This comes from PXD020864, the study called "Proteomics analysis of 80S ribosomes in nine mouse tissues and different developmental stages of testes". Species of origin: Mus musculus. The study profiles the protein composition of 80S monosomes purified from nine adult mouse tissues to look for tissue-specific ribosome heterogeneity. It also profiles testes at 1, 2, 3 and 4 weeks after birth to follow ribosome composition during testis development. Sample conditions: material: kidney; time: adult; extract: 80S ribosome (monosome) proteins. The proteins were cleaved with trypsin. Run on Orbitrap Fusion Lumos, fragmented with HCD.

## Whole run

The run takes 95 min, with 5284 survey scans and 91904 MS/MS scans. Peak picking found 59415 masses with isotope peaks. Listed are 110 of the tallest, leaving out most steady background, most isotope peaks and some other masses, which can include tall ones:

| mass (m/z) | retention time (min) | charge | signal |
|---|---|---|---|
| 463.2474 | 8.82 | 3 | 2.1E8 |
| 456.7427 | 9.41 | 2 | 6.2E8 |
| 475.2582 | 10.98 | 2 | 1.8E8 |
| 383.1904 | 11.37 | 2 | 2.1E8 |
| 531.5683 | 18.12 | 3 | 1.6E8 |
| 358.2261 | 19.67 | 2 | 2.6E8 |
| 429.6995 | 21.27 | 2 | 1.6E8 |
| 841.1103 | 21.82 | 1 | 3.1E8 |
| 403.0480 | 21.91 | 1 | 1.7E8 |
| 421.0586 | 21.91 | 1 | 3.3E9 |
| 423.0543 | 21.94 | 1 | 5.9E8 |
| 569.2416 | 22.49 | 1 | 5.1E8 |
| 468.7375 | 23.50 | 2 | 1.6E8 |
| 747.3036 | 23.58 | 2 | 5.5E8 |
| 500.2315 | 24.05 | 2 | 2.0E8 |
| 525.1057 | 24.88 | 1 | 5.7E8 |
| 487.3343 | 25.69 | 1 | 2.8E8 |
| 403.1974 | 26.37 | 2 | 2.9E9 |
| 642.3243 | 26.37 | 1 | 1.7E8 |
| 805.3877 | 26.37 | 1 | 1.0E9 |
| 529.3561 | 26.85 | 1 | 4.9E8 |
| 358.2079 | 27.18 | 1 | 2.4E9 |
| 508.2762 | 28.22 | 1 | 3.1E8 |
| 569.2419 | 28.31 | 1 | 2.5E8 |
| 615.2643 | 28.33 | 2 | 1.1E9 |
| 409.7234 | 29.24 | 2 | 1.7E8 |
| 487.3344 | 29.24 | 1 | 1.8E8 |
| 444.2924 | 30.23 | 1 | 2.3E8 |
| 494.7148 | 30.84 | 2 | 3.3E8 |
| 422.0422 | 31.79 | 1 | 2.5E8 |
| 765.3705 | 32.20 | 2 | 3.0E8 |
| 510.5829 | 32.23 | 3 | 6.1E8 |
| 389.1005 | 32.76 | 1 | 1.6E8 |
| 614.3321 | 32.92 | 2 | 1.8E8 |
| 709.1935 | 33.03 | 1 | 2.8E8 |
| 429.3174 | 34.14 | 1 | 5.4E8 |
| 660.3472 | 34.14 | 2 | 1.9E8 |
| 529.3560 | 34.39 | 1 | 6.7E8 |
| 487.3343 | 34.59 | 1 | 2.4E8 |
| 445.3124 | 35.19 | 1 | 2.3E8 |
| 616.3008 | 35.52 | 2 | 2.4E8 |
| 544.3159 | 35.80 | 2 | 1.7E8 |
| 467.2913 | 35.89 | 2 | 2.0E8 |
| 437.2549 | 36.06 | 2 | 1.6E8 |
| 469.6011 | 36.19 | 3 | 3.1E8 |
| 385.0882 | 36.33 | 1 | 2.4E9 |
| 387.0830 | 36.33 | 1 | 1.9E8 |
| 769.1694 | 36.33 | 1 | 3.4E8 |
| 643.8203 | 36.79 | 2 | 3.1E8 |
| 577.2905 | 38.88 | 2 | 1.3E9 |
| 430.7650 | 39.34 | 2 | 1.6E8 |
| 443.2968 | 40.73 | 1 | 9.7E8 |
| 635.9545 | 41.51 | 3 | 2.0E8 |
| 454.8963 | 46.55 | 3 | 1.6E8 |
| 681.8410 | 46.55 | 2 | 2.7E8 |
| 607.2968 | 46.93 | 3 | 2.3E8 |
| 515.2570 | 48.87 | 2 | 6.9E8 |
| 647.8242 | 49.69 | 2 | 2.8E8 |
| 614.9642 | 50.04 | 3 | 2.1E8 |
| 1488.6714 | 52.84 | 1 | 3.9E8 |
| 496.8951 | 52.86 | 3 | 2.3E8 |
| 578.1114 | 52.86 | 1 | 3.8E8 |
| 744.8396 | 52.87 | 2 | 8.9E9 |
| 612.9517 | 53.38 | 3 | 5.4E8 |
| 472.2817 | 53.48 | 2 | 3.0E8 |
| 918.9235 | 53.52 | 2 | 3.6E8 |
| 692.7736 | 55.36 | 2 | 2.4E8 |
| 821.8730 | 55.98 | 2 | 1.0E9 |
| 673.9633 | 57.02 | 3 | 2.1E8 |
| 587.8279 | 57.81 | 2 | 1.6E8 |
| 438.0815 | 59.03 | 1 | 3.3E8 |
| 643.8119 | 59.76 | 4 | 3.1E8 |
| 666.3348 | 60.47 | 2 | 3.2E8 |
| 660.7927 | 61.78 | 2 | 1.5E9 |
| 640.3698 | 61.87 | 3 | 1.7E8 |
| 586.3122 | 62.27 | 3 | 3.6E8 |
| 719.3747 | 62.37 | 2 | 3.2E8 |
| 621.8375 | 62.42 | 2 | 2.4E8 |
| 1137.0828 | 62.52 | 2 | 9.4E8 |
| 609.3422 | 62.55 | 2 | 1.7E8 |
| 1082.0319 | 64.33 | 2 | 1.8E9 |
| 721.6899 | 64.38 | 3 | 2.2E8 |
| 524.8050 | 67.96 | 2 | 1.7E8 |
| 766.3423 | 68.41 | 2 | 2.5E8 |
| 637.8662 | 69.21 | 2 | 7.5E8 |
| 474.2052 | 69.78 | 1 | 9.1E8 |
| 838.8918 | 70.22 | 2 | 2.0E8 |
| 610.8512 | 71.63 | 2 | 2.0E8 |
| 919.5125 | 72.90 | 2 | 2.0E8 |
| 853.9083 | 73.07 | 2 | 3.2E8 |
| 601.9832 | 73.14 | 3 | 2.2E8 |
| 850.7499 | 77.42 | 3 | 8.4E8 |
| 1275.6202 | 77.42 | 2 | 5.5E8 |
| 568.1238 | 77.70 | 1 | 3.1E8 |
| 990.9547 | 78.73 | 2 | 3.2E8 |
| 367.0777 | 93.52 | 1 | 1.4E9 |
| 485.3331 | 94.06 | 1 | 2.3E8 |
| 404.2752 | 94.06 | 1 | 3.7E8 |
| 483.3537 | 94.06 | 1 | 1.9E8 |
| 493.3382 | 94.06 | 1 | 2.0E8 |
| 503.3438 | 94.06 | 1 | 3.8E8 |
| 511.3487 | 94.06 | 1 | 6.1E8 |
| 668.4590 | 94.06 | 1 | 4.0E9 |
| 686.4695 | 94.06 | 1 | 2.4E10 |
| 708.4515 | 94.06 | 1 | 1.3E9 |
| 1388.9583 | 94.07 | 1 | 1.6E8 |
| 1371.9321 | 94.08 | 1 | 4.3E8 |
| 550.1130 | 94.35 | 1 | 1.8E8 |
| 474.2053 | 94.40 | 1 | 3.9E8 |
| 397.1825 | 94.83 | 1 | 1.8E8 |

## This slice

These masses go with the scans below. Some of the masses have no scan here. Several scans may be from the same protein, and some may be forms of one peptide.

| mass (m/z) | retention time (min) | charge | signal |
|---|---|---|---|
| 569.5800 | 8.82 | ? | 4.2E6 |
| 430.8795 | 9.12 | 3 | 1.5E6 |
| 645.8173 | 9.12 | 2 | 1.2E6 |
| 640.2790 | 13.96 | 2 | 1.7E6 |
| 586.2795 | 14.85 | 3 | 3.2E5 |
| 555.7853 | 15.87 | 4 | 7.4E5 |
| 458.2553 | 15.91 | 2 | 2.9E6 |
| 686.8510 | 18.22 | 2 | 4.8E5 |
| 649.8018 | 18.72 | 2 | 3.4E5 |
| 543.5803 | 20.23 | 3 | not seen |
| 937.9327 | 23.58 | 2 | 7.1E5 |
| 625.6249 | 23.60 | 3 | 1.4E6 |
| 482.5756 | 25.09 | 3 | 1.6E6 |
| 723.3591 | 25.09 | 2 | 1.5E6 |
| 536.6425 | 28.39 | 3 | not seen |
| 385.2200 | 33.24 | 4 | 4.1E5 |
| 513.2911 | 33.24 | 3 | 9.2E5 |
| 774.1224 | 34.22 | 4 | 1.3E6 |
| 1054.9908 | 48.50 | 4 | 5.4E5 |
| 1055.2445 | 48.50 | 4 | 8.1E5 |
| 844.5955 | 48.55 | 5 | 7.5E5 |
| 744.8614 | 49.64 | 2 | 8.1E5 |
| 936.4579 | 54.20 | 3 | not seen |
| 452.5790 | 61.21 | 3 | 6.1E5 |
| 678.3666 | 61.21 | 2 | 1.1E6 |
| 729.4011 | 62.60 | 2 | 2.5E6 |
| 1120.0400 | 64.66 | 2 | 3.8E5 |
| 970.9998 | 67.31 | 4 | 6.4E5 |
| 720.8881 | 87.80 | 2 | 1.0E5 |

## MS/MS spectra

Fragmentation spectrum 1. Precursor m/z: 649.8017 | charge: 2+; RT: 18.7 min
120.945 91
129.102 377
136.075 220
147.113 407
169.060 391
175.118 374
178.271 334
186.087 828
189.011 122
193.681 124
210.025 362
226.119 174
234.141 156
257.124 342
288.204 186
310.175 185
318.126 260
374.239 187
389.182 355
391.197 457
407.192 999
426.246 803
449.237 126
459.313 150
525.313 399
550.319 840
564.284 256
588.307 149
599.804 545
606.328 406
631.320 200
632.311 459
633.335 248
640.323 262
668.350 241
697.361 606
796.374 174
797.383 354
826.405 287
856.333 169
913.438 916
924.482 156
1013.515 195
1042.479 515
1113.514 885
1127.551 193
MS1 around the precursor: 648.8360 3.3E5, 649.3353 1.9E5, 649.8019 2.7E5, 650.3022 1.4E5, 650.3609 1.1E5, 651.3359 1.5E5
Peptide: GQAESEGDVPGPR
Chance of being right: 99%
From: Cell growth regulator with EF hand domain protein 1 (Cgref1, Q8R1U2)
Annotated peaks: b2-NH3 at 169.060; y1 at 175.118; b2 at 186.087; b3 at 257.124; y4 at 426.246; y5 at 525.313; y7 at 697.361; y8 at 826.405; b9-NH3 at 856.333; y9 at 913.438; y10 at 1042.479; y11 at 1113.514

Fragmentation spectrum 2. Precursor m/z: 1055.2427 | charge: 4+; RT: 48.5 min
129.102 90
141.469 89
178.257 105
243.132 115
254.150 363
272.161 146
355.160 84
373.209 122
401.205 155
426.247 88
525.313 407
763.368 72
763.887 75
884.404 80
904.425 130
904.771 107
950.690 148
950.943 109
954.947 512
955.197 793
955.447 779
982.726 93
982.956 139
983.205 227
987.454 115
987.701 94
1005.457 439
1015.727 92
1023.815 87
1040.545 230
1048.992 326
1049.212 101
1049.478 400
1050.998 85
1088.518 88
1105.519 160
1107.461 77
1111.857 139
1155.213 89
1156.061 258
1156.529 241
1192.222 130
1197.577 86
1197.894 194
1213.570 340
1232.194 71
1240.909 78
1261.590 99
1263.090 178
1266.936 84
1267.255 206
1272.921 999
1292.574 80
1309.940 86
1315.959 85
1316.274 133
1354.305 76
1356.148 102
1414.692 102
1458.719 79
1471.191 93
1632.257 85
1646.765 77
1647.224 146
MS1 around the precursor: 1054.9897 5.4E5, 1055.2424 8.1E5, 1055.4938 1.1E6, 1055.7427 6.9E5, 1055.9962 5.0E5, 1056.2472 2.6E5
Peptide: ASLEPEQEAGHQTEGKVDTLSPEEEARGQAESEGDVPGPR at M+1
Chance of being right: 85%
From: Cell growth regulator with EF hand domain protein 1 (Cgref1, Q8R1U2)
Annotated peaks: int LE at 243.132; b3-H2O at 254.150; b3 at 272.161; int PEQ at 355.160; a4 at 373.209; b4 at 401.205; y4 at 426.247; y5 at 525.313; y15^2 at 763.368; b8 at 884.404; b9 at 955.447; y19^2 at 1005.457; y20^2 at 1048.992; y21^2 at 1105.519; y32^3 at 1111.857; y22^2 at 1156.061; y34^3 at 1197.577; y23^2 at 1213.570; y24^2 at 1263.090; y36^3 at 1272.921; b38^3 at 1315.959

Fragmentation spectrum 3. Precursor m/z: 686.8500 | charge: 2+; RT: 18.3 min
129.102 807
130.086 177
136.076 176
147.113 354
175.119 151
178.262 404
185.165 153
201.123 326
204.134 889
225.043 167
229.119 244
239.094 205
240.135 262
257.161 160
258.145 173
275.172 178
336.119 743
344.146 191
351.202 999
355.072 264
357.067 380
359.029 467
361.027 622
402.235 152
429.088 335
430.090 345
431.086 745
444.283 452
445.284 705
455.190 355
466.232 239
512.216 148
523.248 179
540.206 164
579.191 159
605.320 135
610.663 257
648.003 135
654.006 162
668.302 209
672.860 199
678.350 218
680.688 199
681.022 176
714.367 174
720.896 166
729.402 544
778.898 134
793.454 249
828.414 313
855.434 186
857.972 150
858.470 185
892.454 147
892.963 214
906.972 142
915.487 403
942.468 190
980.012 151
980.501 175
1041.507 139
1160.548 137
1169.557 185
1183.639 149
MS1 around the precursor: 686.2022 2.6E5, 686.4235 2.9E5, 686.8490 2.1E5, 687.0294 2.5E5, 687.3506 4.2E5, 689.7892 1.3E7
Peptide: LVNERNEWQGK
Chance of being right: 90%
From: Golgin subfamily A member 2 (Golga2, Q921M4)
Annotated peaks: y1-H2O at 129.102; y1-NH3 at 130.086; y1 at 147.113; a2 at 185.165; y2 at 204.134; parent-NH3^2 at 678.350; b7 at 855.434; b8 at 1041.507; y9 at 1160.548; b9 at 1169.557

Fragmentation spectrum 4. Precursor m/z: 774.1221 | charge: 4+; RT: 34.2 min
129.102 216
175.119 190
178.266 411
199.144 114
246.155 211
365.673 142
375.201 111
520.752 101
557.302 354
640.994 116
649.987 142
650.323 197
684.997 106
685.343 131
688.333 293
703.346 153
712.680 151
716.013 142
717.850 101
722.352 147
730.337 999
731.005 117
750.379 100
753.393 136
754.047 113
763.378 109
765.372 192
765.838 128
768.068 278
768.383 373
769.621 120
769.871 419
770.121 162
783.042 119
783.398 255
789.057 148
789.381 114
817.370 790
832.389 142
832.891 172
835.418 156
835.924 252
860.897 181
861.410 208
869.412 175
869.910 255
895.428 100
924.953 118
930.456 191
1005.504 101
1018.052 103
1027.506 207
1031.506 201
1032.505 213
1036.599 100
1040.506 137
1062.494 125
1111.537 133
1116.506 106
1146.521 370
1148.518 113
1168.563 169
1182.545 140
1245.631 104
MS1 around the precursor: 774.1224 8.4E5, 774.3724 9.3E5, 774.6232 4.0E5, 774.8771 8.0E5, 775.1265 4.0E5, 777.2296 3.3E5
Peptide: RASLEPEQEAGHQTEGKVDTLSPEEEAR
Chance of being right: 99%
From: Cell growth regulator with EF hand domain protein 1 (Cgref1, Q8R1U2)
Annotated peaks: y1 at 175.119; y2 at 246.155; y6^2 at 365.673; y3 at 375.201; b9^2 at 520.752; b5 at 557.302; b18^3 at 649.987; b18^3 M+1 at 650.323; y19^3 at 685.343; b19^3 at 688.333; y6 at 730.337; parent-H2O^4 at 769.621; parent-NH3^4 at 769.871; parent-NH3^4 M+1 at 770.121; b7 at 783.398; y7 at 817.370; b15^2 at 832.389; b15^2 M+1 at 832.891; b16^2 at 860.897; b17^2 at 924.953; y8 at 930.456; y19^2 at 1027.506; y9 at 1031.506; y9 M+1 at 1032.505; b9 at 1040.506; b10 at 1111.537; y10 at 1146.521; b11 at 1168.563

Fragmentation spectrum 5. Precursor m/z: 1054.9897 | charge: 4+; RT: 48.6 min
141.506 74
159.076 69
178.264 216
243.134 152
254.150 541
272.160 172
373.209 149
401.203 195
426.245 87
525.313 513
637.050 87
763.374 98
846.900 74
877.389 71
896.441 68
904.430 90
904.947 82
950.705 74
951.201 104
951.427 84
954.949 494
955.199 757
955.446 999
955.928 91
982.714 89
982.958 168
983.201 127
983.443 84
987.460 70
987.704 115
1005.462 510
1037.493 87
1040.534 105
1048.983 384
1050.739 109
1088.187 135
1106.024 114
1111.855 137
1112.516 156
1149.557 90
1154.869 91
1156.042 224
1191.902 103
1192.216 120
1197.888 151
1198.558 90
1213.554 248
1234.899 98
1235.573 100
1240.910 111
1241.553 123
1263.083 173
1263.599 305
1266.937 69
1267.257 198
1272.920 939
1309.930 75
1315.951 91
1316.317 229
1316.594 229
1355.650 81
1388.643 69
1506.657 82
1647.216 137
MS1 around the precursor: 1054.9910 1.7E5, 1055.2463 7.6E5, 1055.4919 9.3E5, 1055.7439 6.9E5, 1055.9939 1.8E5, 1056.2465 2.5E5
Peptide: ASLEPEQEAGHQTEGKVDTLSPEEEARGQAESEGDVPGPR
Chance of being right: 90%
From: Cell growth regulator with EF hand domain protein 1 (Cgref1, Q8R1U2)
Annotated peaks: b2 at 159.076; int LE at 243.134; b3-H2O at 254.150; b3 at 272.160; a4 at 373.209; b4 at 401.203; y4 at 426.245; y5 at 525.313; y15^2 at 763.374; b16^2 at 846.900; b9 at 955.446; y19^2 at 1005.462; y20^2 at 1048.983; parent-NH3^4 at 1050.739; y31^3 at 1088.187; y32^3 at 1111.855; y33^3 at 1154.869; y22^2 at 1156.042; y23^2 at 1213.554; y24^2 at 1263.083; y36^3 at 1272.920; y26^2 at 1355.650

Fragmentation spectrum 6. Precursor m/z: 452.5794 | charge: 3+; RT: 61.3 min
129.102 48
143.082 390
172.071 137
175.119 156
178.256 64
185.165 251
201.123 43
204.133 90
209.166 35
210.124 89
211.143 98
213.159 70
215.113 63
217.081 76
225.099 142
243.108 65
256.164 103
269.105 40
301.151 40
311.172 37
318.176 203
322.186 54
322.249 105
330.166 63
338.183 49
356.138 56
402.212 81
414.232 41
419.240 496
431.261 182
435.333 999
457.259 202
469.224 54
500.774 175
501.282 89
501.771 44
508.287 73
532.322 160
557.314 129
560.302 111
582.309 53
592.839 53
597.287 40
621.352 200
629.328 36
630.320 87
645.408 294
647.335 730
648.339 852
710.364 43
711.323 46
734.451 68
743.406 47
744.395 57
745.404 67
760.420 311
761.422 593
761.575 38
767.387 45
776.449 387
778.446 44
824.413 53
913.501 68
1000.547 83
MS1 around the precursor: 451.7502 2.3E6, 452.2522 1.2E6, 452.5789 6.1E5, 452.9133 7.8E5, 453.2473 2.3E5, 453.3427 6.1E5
Peptide: GGGAISHMLLPFR
Chance of being right: 99%
From: Epimerase family protein SDR39U1 (Sdr39u1, Q5M8N4)
Annotated peaks: b3 at 172.071; y1 at 175.119; y3^2 at 210.124; a4 at 215.113; b4-H2O at 225.099; b4 at 243.108; y2 at 322.186; b5-H2O at 338.183; int SHM at 356.138; y3-NH3 at 402.212; y3 at 419.240; y7^2 at 457.259; int ISHM at 469.224; y8^2 at 500.774; y4 at 532.322; y9^2 at 557.314; b12-H2O^2 at 582.309; y10^2 at 592.839; y11^2 at 621.352; y5 at 645.408; b8 at 711.323; y6 at 776.449; b9 at 824.413; y7 at 913.501; y8 at 1000.547

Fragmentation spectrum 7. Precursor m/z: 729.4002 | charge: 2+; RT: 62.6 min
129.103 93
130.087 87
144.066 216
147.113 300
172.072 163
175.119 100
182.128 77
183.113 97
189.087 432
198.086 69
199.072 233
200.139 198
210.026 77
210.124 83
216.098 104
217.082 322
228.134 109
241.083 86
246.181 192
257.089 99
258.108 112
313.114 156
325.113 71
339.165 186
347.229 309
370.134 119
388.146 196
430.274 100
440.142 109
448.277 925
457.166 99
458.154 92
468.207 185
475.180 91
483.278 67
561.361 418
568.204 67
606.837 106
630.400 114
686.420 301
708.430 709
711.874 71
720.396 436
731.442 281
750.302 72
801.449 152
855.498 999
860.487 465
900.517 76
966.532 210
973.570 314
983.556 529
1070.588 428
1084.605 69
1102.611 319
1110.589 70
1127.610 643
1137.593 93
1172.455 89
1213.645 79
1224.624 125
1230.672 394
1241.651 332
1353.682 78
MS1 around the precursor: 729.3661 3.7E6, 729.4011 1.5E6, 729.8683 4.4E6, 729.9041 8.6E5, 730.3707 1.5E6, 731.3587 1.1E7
Peptide: QVQELETSLAALR
Chance of being right: 99%
From: Golgin subfamily A member 2 (Golga2, Q921M4)
Annotated peaks: y1 at 175.119; a2 at 200.139; b2-H2O at 210.124; b2 at 228.134; b3-NH3 at 339.165; y4 at 430.274; b4-NH3 at 468.207; y11-H2O^2 at 606.837; y6 at 630.400; parent-H2O^2 at 720.396; y7 at 731.442; y8 at 860.487; y9 at 973.570; y10-H2O at 1084.605; y10 at 1102.611; y11-NH3 at 1213.645; y11 at 1230.672
Probable second peptide in the scan: DTNGSQFFITTVK (2+), giving y1 at 147.113; b2 at 217.082; y2 at 246.181; y3 at 347.229; b4 at 388.146; y4 at 448.277; b5 at 475.180; y5 at 561.361; y6 at 708.430; y7 at 855.498; y8 at 983.556; y9 at 1070.588; y10 at 1127.610; y11 at 1241.651

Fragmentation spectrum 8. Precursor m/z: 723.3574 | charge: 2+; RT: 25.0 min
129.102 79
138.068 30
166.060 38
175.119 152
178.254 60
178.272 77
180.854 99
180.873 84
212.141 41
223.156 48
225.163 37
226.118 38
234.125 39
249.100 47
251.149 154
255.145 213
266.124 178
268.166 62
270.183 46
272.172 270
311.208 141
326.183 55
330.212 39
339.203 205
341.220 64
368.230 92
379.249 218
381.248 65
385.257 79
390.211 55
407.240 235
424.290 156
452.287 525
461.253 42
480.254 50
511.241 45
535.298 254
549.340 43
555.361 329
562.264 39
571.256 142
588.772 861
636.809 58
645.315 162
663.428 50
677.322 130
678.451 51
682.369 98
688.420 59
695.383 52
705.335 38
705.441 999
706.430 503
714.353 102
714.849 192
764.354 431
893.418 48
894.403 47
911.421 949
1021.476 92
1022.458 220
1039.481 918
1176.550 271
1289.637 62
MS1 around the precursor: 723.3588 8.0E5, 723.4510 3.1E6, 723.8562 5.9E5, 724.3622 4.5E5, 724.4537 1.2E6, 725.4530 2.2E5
Peptide: GVLHQFSGTETNR
Chance of being right: 99%
From: Adenylate kinase 4, mitochondrial (Ak4, Q9WUR9)
Annotated peaks: a2 at 129.102; y1 at 175.119; int LH-CO at 223.156; int LH at 251.149; int HQ at 266.124; b3 at 270.183; y3 at 390.211; b4 at 407.240; y9-H2O^2 at 511.241; b5 at 535.298; y10^2 at 588.772; y11-NH3^2 at 636.809; y11^2 at 645.315; y6 at 677.322; b6 at 682.369; parent-H2O^2 at 714.353; parent-NH3^2 at 714.849; y7 at 764.354; y8-H2O at 893.418; y8-NH3 at 894.403; y8 at 911.421; y9-H2O at 1021.476; y9-NH3 at 1022.458; y9 at 1039.481; y10 at 1176.550; y11 at 1289.637

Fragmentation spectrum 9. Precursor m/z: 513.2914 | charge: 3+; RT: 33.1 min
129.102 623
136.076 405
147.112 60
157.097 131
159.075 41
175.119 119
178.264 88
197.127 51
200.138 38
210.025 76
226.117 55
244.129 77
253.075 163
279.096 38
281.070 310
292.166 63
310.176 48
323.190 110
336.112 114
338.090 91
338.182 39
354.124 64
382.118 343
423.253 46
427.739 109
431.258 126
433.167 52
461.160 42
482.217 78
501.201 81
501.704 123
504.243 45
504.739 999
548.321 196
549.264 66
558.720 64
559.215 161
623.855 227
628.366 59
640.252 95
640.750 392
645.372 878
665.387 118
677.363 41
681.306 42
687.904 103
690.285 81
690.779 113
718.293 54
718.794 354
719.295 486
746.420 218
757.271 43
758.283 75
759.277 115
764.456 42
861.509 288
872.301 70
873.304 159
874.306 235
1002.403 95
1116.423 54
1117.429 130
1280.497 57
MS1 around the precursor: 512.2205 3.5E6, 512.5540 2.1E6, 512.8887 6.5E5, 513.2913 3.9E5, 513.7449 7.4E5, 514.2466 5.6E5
Peptide: YKDAAKPVIELYK
Chance of being right: 99%
From: Adenylate kinase 4, mitochondrial (Ak4, Q9WUR9)
Annotated peaks: y1-H2O at 129.102; imm Y at 136.076; y1 at 147.112; b2 at 292.166; y2 at 310.176; y7^2 at 431.258; b5 at 549.264; y11^2 at 623.855; y5 at 665.387; b6 at 677.363; y12^2 at 687.904; y6 at 764.456; y7 at 861.509

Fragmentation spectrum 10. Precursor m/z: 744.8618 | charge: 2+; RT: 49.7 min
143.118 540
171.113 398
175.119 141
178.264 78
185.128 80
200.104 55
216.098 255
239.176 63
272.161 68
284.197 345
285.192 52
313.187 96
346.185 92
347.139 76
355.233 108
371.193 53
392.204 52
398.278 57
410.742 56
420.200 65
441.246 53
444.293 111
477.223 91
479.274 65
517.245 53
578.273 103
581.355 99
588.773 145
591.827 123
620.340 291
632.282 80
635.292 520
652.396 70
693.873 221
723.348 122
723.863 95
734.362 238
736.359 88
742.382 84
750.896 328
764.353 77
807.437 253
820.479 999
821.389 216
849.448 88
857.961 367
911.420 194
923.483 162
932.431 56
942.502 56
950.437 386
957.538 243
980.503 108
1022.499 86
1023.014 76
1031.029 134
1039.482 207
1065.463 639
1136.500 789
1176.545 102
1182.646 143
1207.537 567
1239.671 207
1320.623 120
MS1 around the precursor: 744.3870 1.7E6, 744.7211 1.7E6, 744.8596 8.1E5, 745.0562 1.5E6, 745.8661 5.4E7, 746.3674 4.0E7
Peptide: unassigned

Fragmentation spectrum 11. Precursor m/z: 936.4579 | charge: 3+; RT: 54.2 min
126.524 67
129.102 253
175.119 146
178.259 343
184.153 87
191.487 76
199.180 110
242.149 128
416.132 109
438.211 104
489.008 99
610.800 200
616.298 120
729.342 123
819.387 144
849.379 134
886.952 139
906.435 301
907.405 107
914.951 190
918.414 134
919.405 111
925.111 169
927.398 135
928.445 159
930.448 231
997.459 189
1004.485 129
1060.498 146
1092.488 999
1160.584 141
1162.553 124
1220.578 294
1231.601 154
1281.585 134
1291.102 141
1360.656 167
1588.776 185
Peptide: QLQVERDQYAENLKGESAMWQQR
Chance of being right: 90%
From: Golgin subfamily A member 2 (Golga2, Q921M4)
Annotated peaks: y1 at 175.119; b2 at 242.149; y10^2 at 610.800; b10^2 at 616.298; b12-NH3^2 at 729.342; y6 at 819.387; b15^2 at 886.952; y7 at 906.435; parent-H2O^3 at 930.448; y9 at 1092.488; b9 at 1160.584; y10 at 1220.578; b10 at 1231.601; b11 at 1360.656

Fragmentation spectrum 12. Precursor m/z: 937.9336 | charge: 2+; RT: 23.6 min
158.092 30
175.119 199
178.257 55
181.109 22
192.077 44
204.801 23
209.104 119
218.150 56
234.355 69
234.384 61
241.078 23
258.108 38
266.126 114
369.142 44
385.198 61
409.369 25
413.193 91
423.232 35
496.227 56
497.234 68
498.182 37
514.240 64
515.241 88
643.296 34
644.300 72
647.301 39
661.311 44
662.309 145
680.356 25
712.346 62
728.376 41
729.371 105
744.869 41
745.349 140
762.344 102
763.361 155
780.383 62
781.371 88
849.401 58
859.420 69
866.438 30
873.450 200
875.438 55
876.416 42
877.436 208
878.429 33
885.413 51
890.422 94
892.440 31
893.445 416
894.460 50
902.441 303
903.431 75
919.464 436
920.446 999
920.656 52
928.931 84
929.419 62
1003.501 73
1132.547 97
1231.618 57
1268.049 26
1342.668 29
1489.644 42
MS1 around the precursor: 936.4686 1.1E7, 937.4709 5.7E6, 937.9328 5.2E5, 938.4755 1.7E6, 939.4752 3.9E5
Peptide: EGAEEQVEIKDNEGEAK
Chance of being right: 90%
From: Cell growth regulator with EF hand domain protein 1 (Cgref1, Q8R1U2)
Annotated peaks: y2 at 218.150; b3 at 258.108; b4-H2O at 369.142; b5-H2O at 498.182; y5-H2O at 515.241; y6 at 647.301; y13^2 at 744.869; y8 at 890.422; parent-H2O^2 at 928.931; parent-NH3^2 at 929.419; y9 at 1003.501; y10 at 1132.547; y11 at 1231.618

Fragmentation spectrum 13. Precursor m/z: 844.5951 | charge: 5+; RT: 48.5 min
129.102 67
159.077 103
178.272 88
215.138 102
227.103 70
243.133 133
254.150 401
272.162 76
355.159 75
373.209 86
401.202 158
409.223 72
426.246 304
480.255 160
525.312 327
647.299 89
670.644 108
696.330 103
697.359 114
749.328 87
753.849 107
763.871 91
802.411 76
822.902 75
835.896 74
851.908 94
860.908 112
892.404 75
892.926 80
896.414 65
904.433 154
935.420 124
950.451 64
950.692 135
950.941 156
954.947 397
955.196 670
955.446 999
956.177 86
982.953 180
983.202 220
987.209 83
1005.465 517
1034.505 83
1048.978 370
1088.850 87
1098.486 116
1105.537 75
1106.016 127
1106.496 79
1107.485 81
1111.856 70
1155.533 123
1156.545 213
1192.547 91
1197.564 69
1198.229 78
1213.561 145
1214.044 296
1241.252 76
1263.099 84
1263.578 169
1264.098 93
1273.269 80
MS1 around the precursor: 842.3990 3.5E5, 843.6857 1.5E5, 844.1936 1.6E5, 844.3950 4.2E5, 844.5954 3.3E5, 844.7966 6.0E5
Peptide: ASLEPEQEAGHQTEGKVDTLSPEEEARGQAESEGDVPGPR at M+2
Chance of being right: 80%
Close rivals: ASLEPEQEAGHQ[+0.9840]TEGKVDTLSPEEEARGQAESEGDVPGPR at M+1 (5%); ASLEPEQ[+0.9840]EAGHQTEGKVDTLSPEEEARGQAESEGDVPGPR at M+1 (5%)
The 1 Da shift has two readings: isotope or deamidation.
From: Cell growth regulator with EF hand domain protein 1 (Cgref1, Q8R1U2)
Annotated peaks for the leading candidate: b2 at 159.077; int TL at 215.138; int EP at 227.103; int LE at 243.133; b3-H2O at 254.150; b3 at 272.162; int PEQ at 355.159; a4 at 373.209; b4 at 401.202; y4-NH3 at 409.223; y4 at 426.246; y5 at 525.312; y19^3 at 670.644; y7 at 697.359; y17^2 at 892.404; b17^2 at 896.414; b9 at 955.446; y19^2 at 1005.465; y20^2 at 1048.978; y21^2 at 1105.537; y32^3 at 1111.856; y34^3 at 1197.564; y23^2 at 1213.561; y24^2 at 1263.099

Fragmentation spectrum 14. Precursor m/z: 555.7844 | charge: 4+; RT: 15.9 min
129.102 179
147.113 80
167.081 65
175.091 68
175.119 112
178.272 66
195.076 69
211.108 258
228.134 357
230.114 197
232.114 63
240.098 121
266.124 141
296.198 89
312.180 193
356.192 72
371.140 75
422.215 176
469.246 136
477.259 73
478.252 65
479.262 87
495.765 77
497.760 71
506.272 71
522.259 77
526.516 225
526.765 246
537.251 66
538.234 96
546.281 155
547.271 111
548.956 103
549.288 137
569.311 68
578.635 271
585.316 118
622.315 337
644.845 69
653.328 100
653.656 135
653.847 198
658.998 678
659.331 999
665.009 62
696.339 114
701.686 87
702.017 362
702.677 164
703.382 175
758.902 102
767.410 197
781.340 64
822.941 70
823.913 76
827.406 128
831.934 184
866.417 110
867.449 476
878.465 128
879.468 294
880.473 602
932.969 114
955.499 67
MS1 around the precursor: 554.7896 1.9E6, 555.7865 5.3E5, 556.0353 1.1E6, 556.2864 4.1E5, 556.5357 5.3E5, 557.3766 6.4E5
Peptide: VQQMAEQVHTLKEEKEHR
Chance of being right: 99%
From: Golgin subfamily A member 2 (Golga2, Q921M4)
Annotated peaks: y1 at 175.119; b2-NH3 at 211.108; b2 at 228.134; y2 at 312.180; b3 at 356.192; y7-H2O^2 at 469.246; y7^2 at 478.252; y4 at 569.311; y14^3 at 578.635; y9^2 at 585.316; y15^3 at 622.315; y10-H2O^2 at 644.845; y10^2 at 653.847; y16^3 at 665.009; y11^2 at 703.382; y12-NH3^2 at 758.902; y12^2 at 767.410; y6 at 827.406; y13^2 at 831.934; y14^2 at 867.449; y15^2 at 932.969; y7 at 955.499

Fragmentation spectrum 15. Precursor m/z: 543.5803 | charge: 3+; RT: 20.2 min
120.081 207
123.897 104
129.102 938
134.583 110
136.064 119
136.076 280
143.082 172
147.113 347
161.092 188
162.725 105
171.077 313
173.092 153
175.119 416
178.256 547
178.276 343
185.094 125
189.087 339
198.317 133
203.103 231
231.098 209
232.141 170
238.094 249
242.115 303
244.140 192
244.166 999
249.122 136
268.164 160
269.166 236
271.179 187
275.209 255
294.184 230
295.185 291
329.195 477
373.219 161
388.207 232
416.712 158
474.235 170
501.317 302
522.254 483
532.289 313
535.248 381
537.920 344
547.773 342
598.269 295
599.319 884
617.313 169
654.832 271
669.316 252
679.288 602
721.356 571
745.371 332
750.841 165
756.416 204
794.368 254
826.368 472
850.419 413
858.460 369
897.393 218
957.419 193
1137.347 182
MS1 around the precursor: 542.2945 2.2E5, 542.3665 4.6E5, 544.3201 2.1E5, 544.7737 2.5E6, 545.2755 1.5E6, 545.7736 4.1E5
Peptide: QYDQFGDDKSQAAR
Chance of being right: 85%
From: DnaJ homolog subfamily B member 12 (Dnajb12, Q9QYI4)
Annotated peaks: imm F at 120.081; imm Y at 136.076; y1 at 175.119; y7^2 at 388.207; y9^2 at 474.235; y5 at 532.289; parent-NH3^3 at 537.920; y10^2 at 547.773; y12^2 at 669.316; y13^2 at 750.841

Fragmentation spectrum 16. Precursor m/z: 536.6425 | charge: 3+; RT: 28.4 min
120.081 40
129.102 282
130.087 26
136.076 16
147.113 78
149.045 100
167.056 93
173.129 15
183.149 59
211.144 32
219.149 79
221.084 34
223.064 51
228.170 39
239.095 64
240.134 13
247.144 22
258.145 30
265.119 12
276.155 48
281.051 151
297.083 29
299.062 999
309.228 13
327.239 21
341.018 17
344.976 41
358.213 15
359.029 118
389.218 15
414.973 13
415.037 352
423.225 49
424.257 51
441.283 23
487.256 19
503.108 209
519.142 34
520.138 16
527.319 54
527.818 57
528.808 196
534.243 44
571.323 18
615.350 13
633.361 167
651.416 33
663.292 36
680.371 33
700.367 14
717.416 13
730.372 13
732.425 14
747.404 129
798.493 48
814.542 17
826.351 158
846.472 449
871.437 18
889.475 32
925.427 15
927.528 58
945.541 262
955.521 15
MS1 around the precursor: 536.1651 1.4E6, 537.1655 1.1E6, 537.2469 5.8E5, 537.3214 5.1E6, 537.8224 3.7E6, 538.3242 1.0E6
Peptide: SLSHLAAPVQSKLEK
Chance of being right: 65%
From: Golgin subfamily A member 2 (Golga2, Q921M4), if the peptide is right
Annotated peaks: y1-H2O at 129.102; y1-NH3 at 130.087; y1 at 147.113; a2 at 173.129; y2-H2O at 258.145; y2 at 276.155; b8^2 at 389.218; b7 at 680.371; y6 at 732.425
Probable second peptide in the scan: KVVNPLFEK (2+), giving b2 at 228.170; b3 at 327.239; y3 at 423.225; b4 at 441.283; y5 at 633.361; b6 at 651.416; y6 at 747.404; b7 at 798.493; y7 at 846.472; b8 at 927.528; y8 at 945.541

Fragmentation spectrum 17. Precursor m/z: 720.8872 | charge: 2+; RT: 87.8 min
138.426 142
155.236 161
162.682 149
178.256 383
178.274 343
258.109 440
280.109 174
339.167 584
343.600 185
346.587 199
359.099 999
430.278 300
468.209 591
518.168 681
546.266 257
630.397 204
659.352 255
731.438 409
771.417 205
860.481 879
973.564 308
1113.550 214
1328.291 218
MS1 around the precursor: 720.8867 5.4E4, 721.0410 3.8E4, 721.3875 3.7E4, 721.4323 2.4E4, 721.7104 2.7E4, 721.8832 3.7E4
Relative to scan 7, this peptide measures about 17.03 Da lighter. The peaks in common include scan 7's y4, y6, y7, y8 and y9.
Peptide: [-17.0265]-QVQELETSLAALR
Chance of being right: 99%
From: Golgin subfamily A member 2 (Golga2, Q921M4)
Annotated peaks: b3 at 339.167; y4 at 430.278; b4 at 468.209; y6 at 630.397; y7 at 731.438; y8 at 860.481; y9 at 973.564

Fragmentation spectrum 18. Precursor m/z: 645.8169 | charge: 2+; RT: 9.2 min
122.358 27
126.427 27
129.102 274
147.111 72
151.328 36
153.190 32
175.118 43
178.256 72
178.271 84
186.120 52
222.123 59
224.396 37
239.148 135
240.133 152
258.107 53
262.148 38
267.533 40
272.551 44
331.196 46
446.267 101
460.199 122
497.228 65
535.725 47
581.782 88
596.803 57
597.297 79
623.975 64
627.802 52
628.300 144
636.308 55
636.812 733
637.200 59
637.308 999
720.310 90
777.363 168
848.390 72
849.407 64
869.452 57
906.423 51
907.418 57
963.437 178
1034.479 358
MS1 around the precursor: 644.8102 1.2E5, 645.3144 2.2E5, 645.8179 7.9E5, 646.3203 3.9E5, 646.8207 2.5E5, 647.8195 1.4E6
Peptide: QKAGESEDLASR
Chance of being right: 99%
From: Golgin subfamily A member 2 (Golga2, Q921M4)
Annotated peaks: y1 at 175.118; b2-H2O at 239.148; b2-NH3 at 240.133; int AGE at 258.107; y2 at 262.148; y4 at 446.267; b5-NH3 at 497.228; y11^2 at 581.782; parent-H2O^2 at 636.812; parent-NH3^2 at 637.308; y7 at 777.363; y8 at 906.423; y9 at 963.437; y10 at 1034.479

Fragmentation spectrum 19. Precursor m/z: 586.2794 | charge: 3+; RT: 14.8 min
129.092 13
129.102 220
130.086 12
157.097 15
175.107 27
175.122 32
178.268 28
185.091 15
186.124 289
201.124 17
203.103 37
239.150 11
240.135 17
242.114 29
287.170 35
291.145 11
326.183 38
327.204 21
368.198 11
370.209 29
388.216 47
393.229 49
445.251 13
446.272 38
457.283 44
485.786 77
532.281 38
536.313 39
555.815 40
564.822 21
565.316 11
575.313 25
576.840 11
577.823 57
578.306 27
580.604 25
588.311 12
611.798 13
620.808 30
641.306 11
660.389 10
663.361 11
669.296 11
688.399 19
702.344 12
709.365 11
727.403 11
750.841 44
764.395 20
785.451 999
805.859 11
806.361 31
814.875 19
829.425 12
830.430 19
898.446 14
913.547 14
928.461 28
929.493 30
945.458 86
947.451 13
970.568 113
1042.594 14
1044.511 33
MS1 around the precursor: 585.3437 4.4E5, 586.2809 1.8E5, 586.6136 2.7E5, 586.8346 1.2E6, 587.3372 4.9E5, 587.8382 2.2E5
Compared with scan 15, the neutral mass is about 128.10 Da heavier. Shared peaks include scan 15's y1, y5 and y13^2.
Peptide: KQYDQFGDDKSQAAR
Chance of being right: 90%
From: DnaJ homolog subfamily B member 12 (Dnajb12, Q9QYI4)
Annotated peaks: y1 at 175.122; b2-H2O at 239.150; b2-NH3 at 240.135; y4 at 445.251; y5 at 532.281; parent-NH3^3 at 580.604; y11^2 at 611.798; y6 at 660.389; y12^2 at 669.296; y13^2 at 750.841; y14-H2O^2 at 805.859; y14-NH3^2 at 806.361; y14^2 at 814.875; y9 at 947.451

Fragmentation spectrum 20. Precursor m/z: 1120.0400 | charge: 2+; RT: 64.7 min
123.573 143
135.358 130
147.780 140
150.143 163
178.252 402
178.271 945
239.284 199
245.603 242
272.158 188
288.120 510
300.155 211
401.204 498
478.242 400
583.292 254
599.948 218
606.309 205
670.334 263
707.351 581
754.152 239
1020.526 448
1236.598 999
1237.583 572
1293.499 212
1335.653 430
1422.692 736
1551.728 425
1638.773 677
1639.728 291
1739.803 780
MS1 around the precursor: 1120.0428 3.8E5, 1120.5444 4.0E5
Peptide: LSEAVTSESVTDEAITQTMAR
Chance of being right: 99%
From: Threonine synthase-like 2 (Thnsl2, Q80W22)
Annotated peaks: int SEA at 288.120; int EAV at 300.155; b4 at 401.204; y4 at 478.242; y5 at 606.309; b7-H2O at 670.334; y6 at 707.351; y9 at 1020.526; y11 at 1236.598; y12 at 1335.653; y13 at 1422.692; y14 at 1551.728; y15 at 1638.773; y16 at 1739.803

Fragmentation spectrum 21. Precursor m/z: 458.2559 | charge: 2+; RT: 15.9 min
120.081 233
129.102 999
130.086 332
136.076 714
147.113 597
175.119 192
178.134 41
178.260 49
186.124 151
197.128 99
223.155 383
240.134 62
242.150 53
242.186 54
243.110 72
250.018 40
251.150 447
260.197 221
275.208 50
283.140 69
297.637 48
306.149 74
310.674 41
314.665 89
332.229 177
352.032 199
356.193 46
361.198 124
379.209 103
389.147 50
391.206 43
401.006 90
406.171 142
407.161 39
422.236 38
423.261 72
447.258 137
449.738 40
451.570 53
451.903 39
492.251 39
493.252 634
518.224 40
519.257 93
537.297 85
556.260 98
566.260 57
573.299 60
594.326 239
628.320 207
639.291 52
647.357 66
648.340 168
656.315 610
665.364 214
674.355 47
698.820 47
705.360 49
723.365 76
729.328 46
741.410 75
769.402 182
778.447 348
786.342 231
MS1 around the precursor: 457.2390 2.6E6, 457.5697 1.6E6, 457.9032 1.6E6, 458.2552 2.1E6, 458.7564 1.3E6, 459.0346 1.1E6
Peptide: HLQNYLK
Chance of being right: 99%
From: Cell growth regulator with EF hand domain protein 1 (Cgref1, Q8R1U2)
Annotated peaks: y1-H2O at 129.102; y1-NH3 at 130.086; imm Y at 136.076; y1 at 147.113; a2 at 223.155; int LQ at 242.150; y2-H2O at 242.186; int QN at 243.110; b2 at 251.150; y2 at 260.197; int LQN at 356.193; b3-H2O at 361.198; b3 at 379.209; int QNY at 406.171; y3 at 423.261; parent-NH3^2 at 449.738; b4 at 493.252; int LQNY at 519.257; a5 at 628.320; b5-NH3 at 639.291; y5-NH3 at 648.340; b5 at 656.315; y5 at 665.364; b6 at 769.402; y6 at 778.447

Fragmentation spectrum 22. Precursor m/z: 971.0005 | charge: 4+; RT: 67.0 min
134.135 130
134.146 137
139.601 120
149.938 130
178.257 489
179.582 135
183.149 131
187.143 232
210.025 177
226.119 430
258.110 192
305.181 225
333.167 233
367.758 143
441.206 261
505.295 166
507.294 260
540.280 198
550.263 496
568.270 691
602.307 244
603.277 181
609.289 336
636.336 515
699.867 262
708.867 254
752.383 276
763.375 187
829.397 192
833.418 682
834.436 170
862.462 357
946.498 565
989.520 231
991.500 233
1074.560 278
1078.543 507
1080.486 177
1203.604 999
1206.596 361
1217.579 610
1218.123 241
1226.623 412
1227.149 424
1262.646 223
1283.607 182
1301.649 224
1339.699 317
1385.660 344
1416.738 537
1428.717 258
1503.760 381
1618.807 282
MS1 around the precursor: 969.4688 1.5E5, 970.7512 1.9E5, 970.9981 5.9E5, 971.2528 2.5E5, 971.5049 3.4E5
Peptide: HTESLPPALQEPQPAGSQPLLANSPLQSETQQSLGTK at M+1
Chance of being right: 85%
From: Cell growth regulator with EF hand domain protein 1 (Cgref1, Q8R1U2)
Annotated peaks: int PQ at 226.119; int QE at 258.110; y3 at 305.181; b6^2 at 333.167; int PAGSQ at 441.206; y5 at 505.295; int PPALQ at 507.294; a5 at 540.280; b5-H2O at 550.263; b5 at 568.270; b11^2 at 602.307; int PPALQE at 636.336; y13-H2O^2 at 699.867; y13^2 at 708.867; y14^2 at 752.383; b14^2 at 763.375; b8 at 833.418; y8 at 862.462; b9 at 946.498; y9 at 991.500; b10 at 1074.560; y10 at 1078.543; b11 at 1203.604; y11 at 1206.596; y24-NH3^2 at 1218.123; y24^2 at 1226.623; b12-NH3 at 1283.607; y12-H2O at 1301.649; y13 at 1416.738; b13 at 1428.717; y14 at 1503.760

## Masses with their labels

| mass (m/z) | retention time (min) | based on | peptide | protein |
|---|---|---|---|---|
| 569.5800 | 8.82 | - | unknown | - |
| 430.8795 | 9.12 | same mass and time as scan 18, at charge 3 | QKAGESEDLASR | Golga2 |
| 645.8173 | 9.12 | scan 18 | QKAGESEDLASR | Golga2 |
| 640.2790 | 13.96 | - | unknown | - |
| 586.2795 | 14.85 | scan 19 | KQYDQFGDDKSQAAR | Dnajb12 |
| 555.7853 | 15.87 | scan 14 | VQQMAEQVHTLKEEKEHR | Golga2 |
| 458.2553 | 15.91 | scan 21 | HLQNYLK | Cgref1 |
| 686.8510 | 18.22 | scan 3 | LVNERNEWQGK | Golga2 |
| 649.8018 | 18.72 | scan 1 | GQAESEGDVPGPR | Cgref1 |
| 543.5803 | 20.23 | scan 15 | QYDQFGDDKSQAAR | Dnajb12 |
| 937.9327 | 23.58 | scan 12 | EGAEEQVEIKDNEGEAK | Cgref1 |
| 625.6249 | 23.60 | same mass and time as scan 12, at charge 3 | EGAEEQVEIKDNEGEAK | Cgref1 |
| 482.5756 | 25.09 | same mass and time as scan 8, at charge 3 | GVLHQFSGTETNR | Ak4 |
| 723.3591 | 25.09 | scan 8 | GVLHQFSGTETNR | Ak4 |
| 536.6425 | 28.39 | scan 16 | SLSHLAAPVQSKLEK (uncertain) | Golga2, if the peptide is right |
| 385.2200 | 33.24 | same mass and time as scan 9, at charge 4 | YKDAAKPVIELYK | Ak4 |
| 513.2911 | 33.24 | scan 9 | YKDAAKPVIELYK | Ak4 |
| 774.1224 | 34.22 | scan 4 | RASLEPEQEAGHQTEGKVDTLSPEEEAR | Cgref1 |
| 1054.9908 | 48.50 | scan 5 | ASLEPEQEAGHQTEGKVDTLSPEEEARGQAESEGDVPGPR | Cgref1 |
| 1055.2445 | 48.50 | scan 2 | ASLEPEQEAGHQTEGKVDTLSPEEEARGQAESEGDVPGPR at M+1 | Cgref1 |
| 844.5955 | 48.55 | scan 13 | ASLEPEQEAGHQTEGKVDTLSPEEEARGQAESEGDVPGPR at M+2 (uncertain) | Cgref1 |
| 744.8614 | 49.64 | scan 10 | unknown | - |
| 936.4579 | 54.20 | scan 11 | QLQVERDQYAENLKGESAMWQQR | Golga2 |
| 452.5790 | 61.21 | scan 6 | GGGAISHMLLPFR | Sdr39u1 |
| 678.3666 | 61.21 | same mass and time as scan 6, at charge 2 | GGGAISHMLLPFR | Sdr39u1 |
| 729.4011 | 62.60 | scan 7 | QVQELETSLAALR | Golga2 |
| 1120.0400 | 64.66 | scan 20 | LSEAVTSESVTDEAITQTMAR | Thnsl2 |
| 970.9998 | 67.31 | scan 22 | HTESLPPALQEPQPAGSQPLLANSPLQSETQQSLGTK at M+1 | Cgref1 |
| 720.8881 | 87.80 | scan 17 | [-17.0265]-QVQELETSLAALR | Golga2 |

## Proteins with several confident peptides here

- Scans 1, 2, 4, 5, 12, 13, 21 and 22: 6 peptides of Cell growth regulator with EF hand domain protein 1 (Cgref1, Q8R1U2). These scans cover residues 52-58, 149-185 and 196-253 of its 281 residues.
- Scans 3, 7, 11, 14, 17 and 18: 5 peptides of Golgin subfamily A member 2 (Golga2, Q921M4). These scans cover residues 246-257, 388-428, 431-443 and 889-899 of its 999 residues. Scan 16 may belong here too.
- Scans 8 and 9: 2 peptides of Adenylate kinase 4, mitochondrial (Ak4, Q9WUR9). These scans cover residues 174-186 and 189-201 of its 223 residues.
- Scans 15 and 19: 2 peptides of DnaJ homolog subfamily B member 12 (Dnajb12, Q9QYI4). These scans cover residues 169-183 of its 376 residues.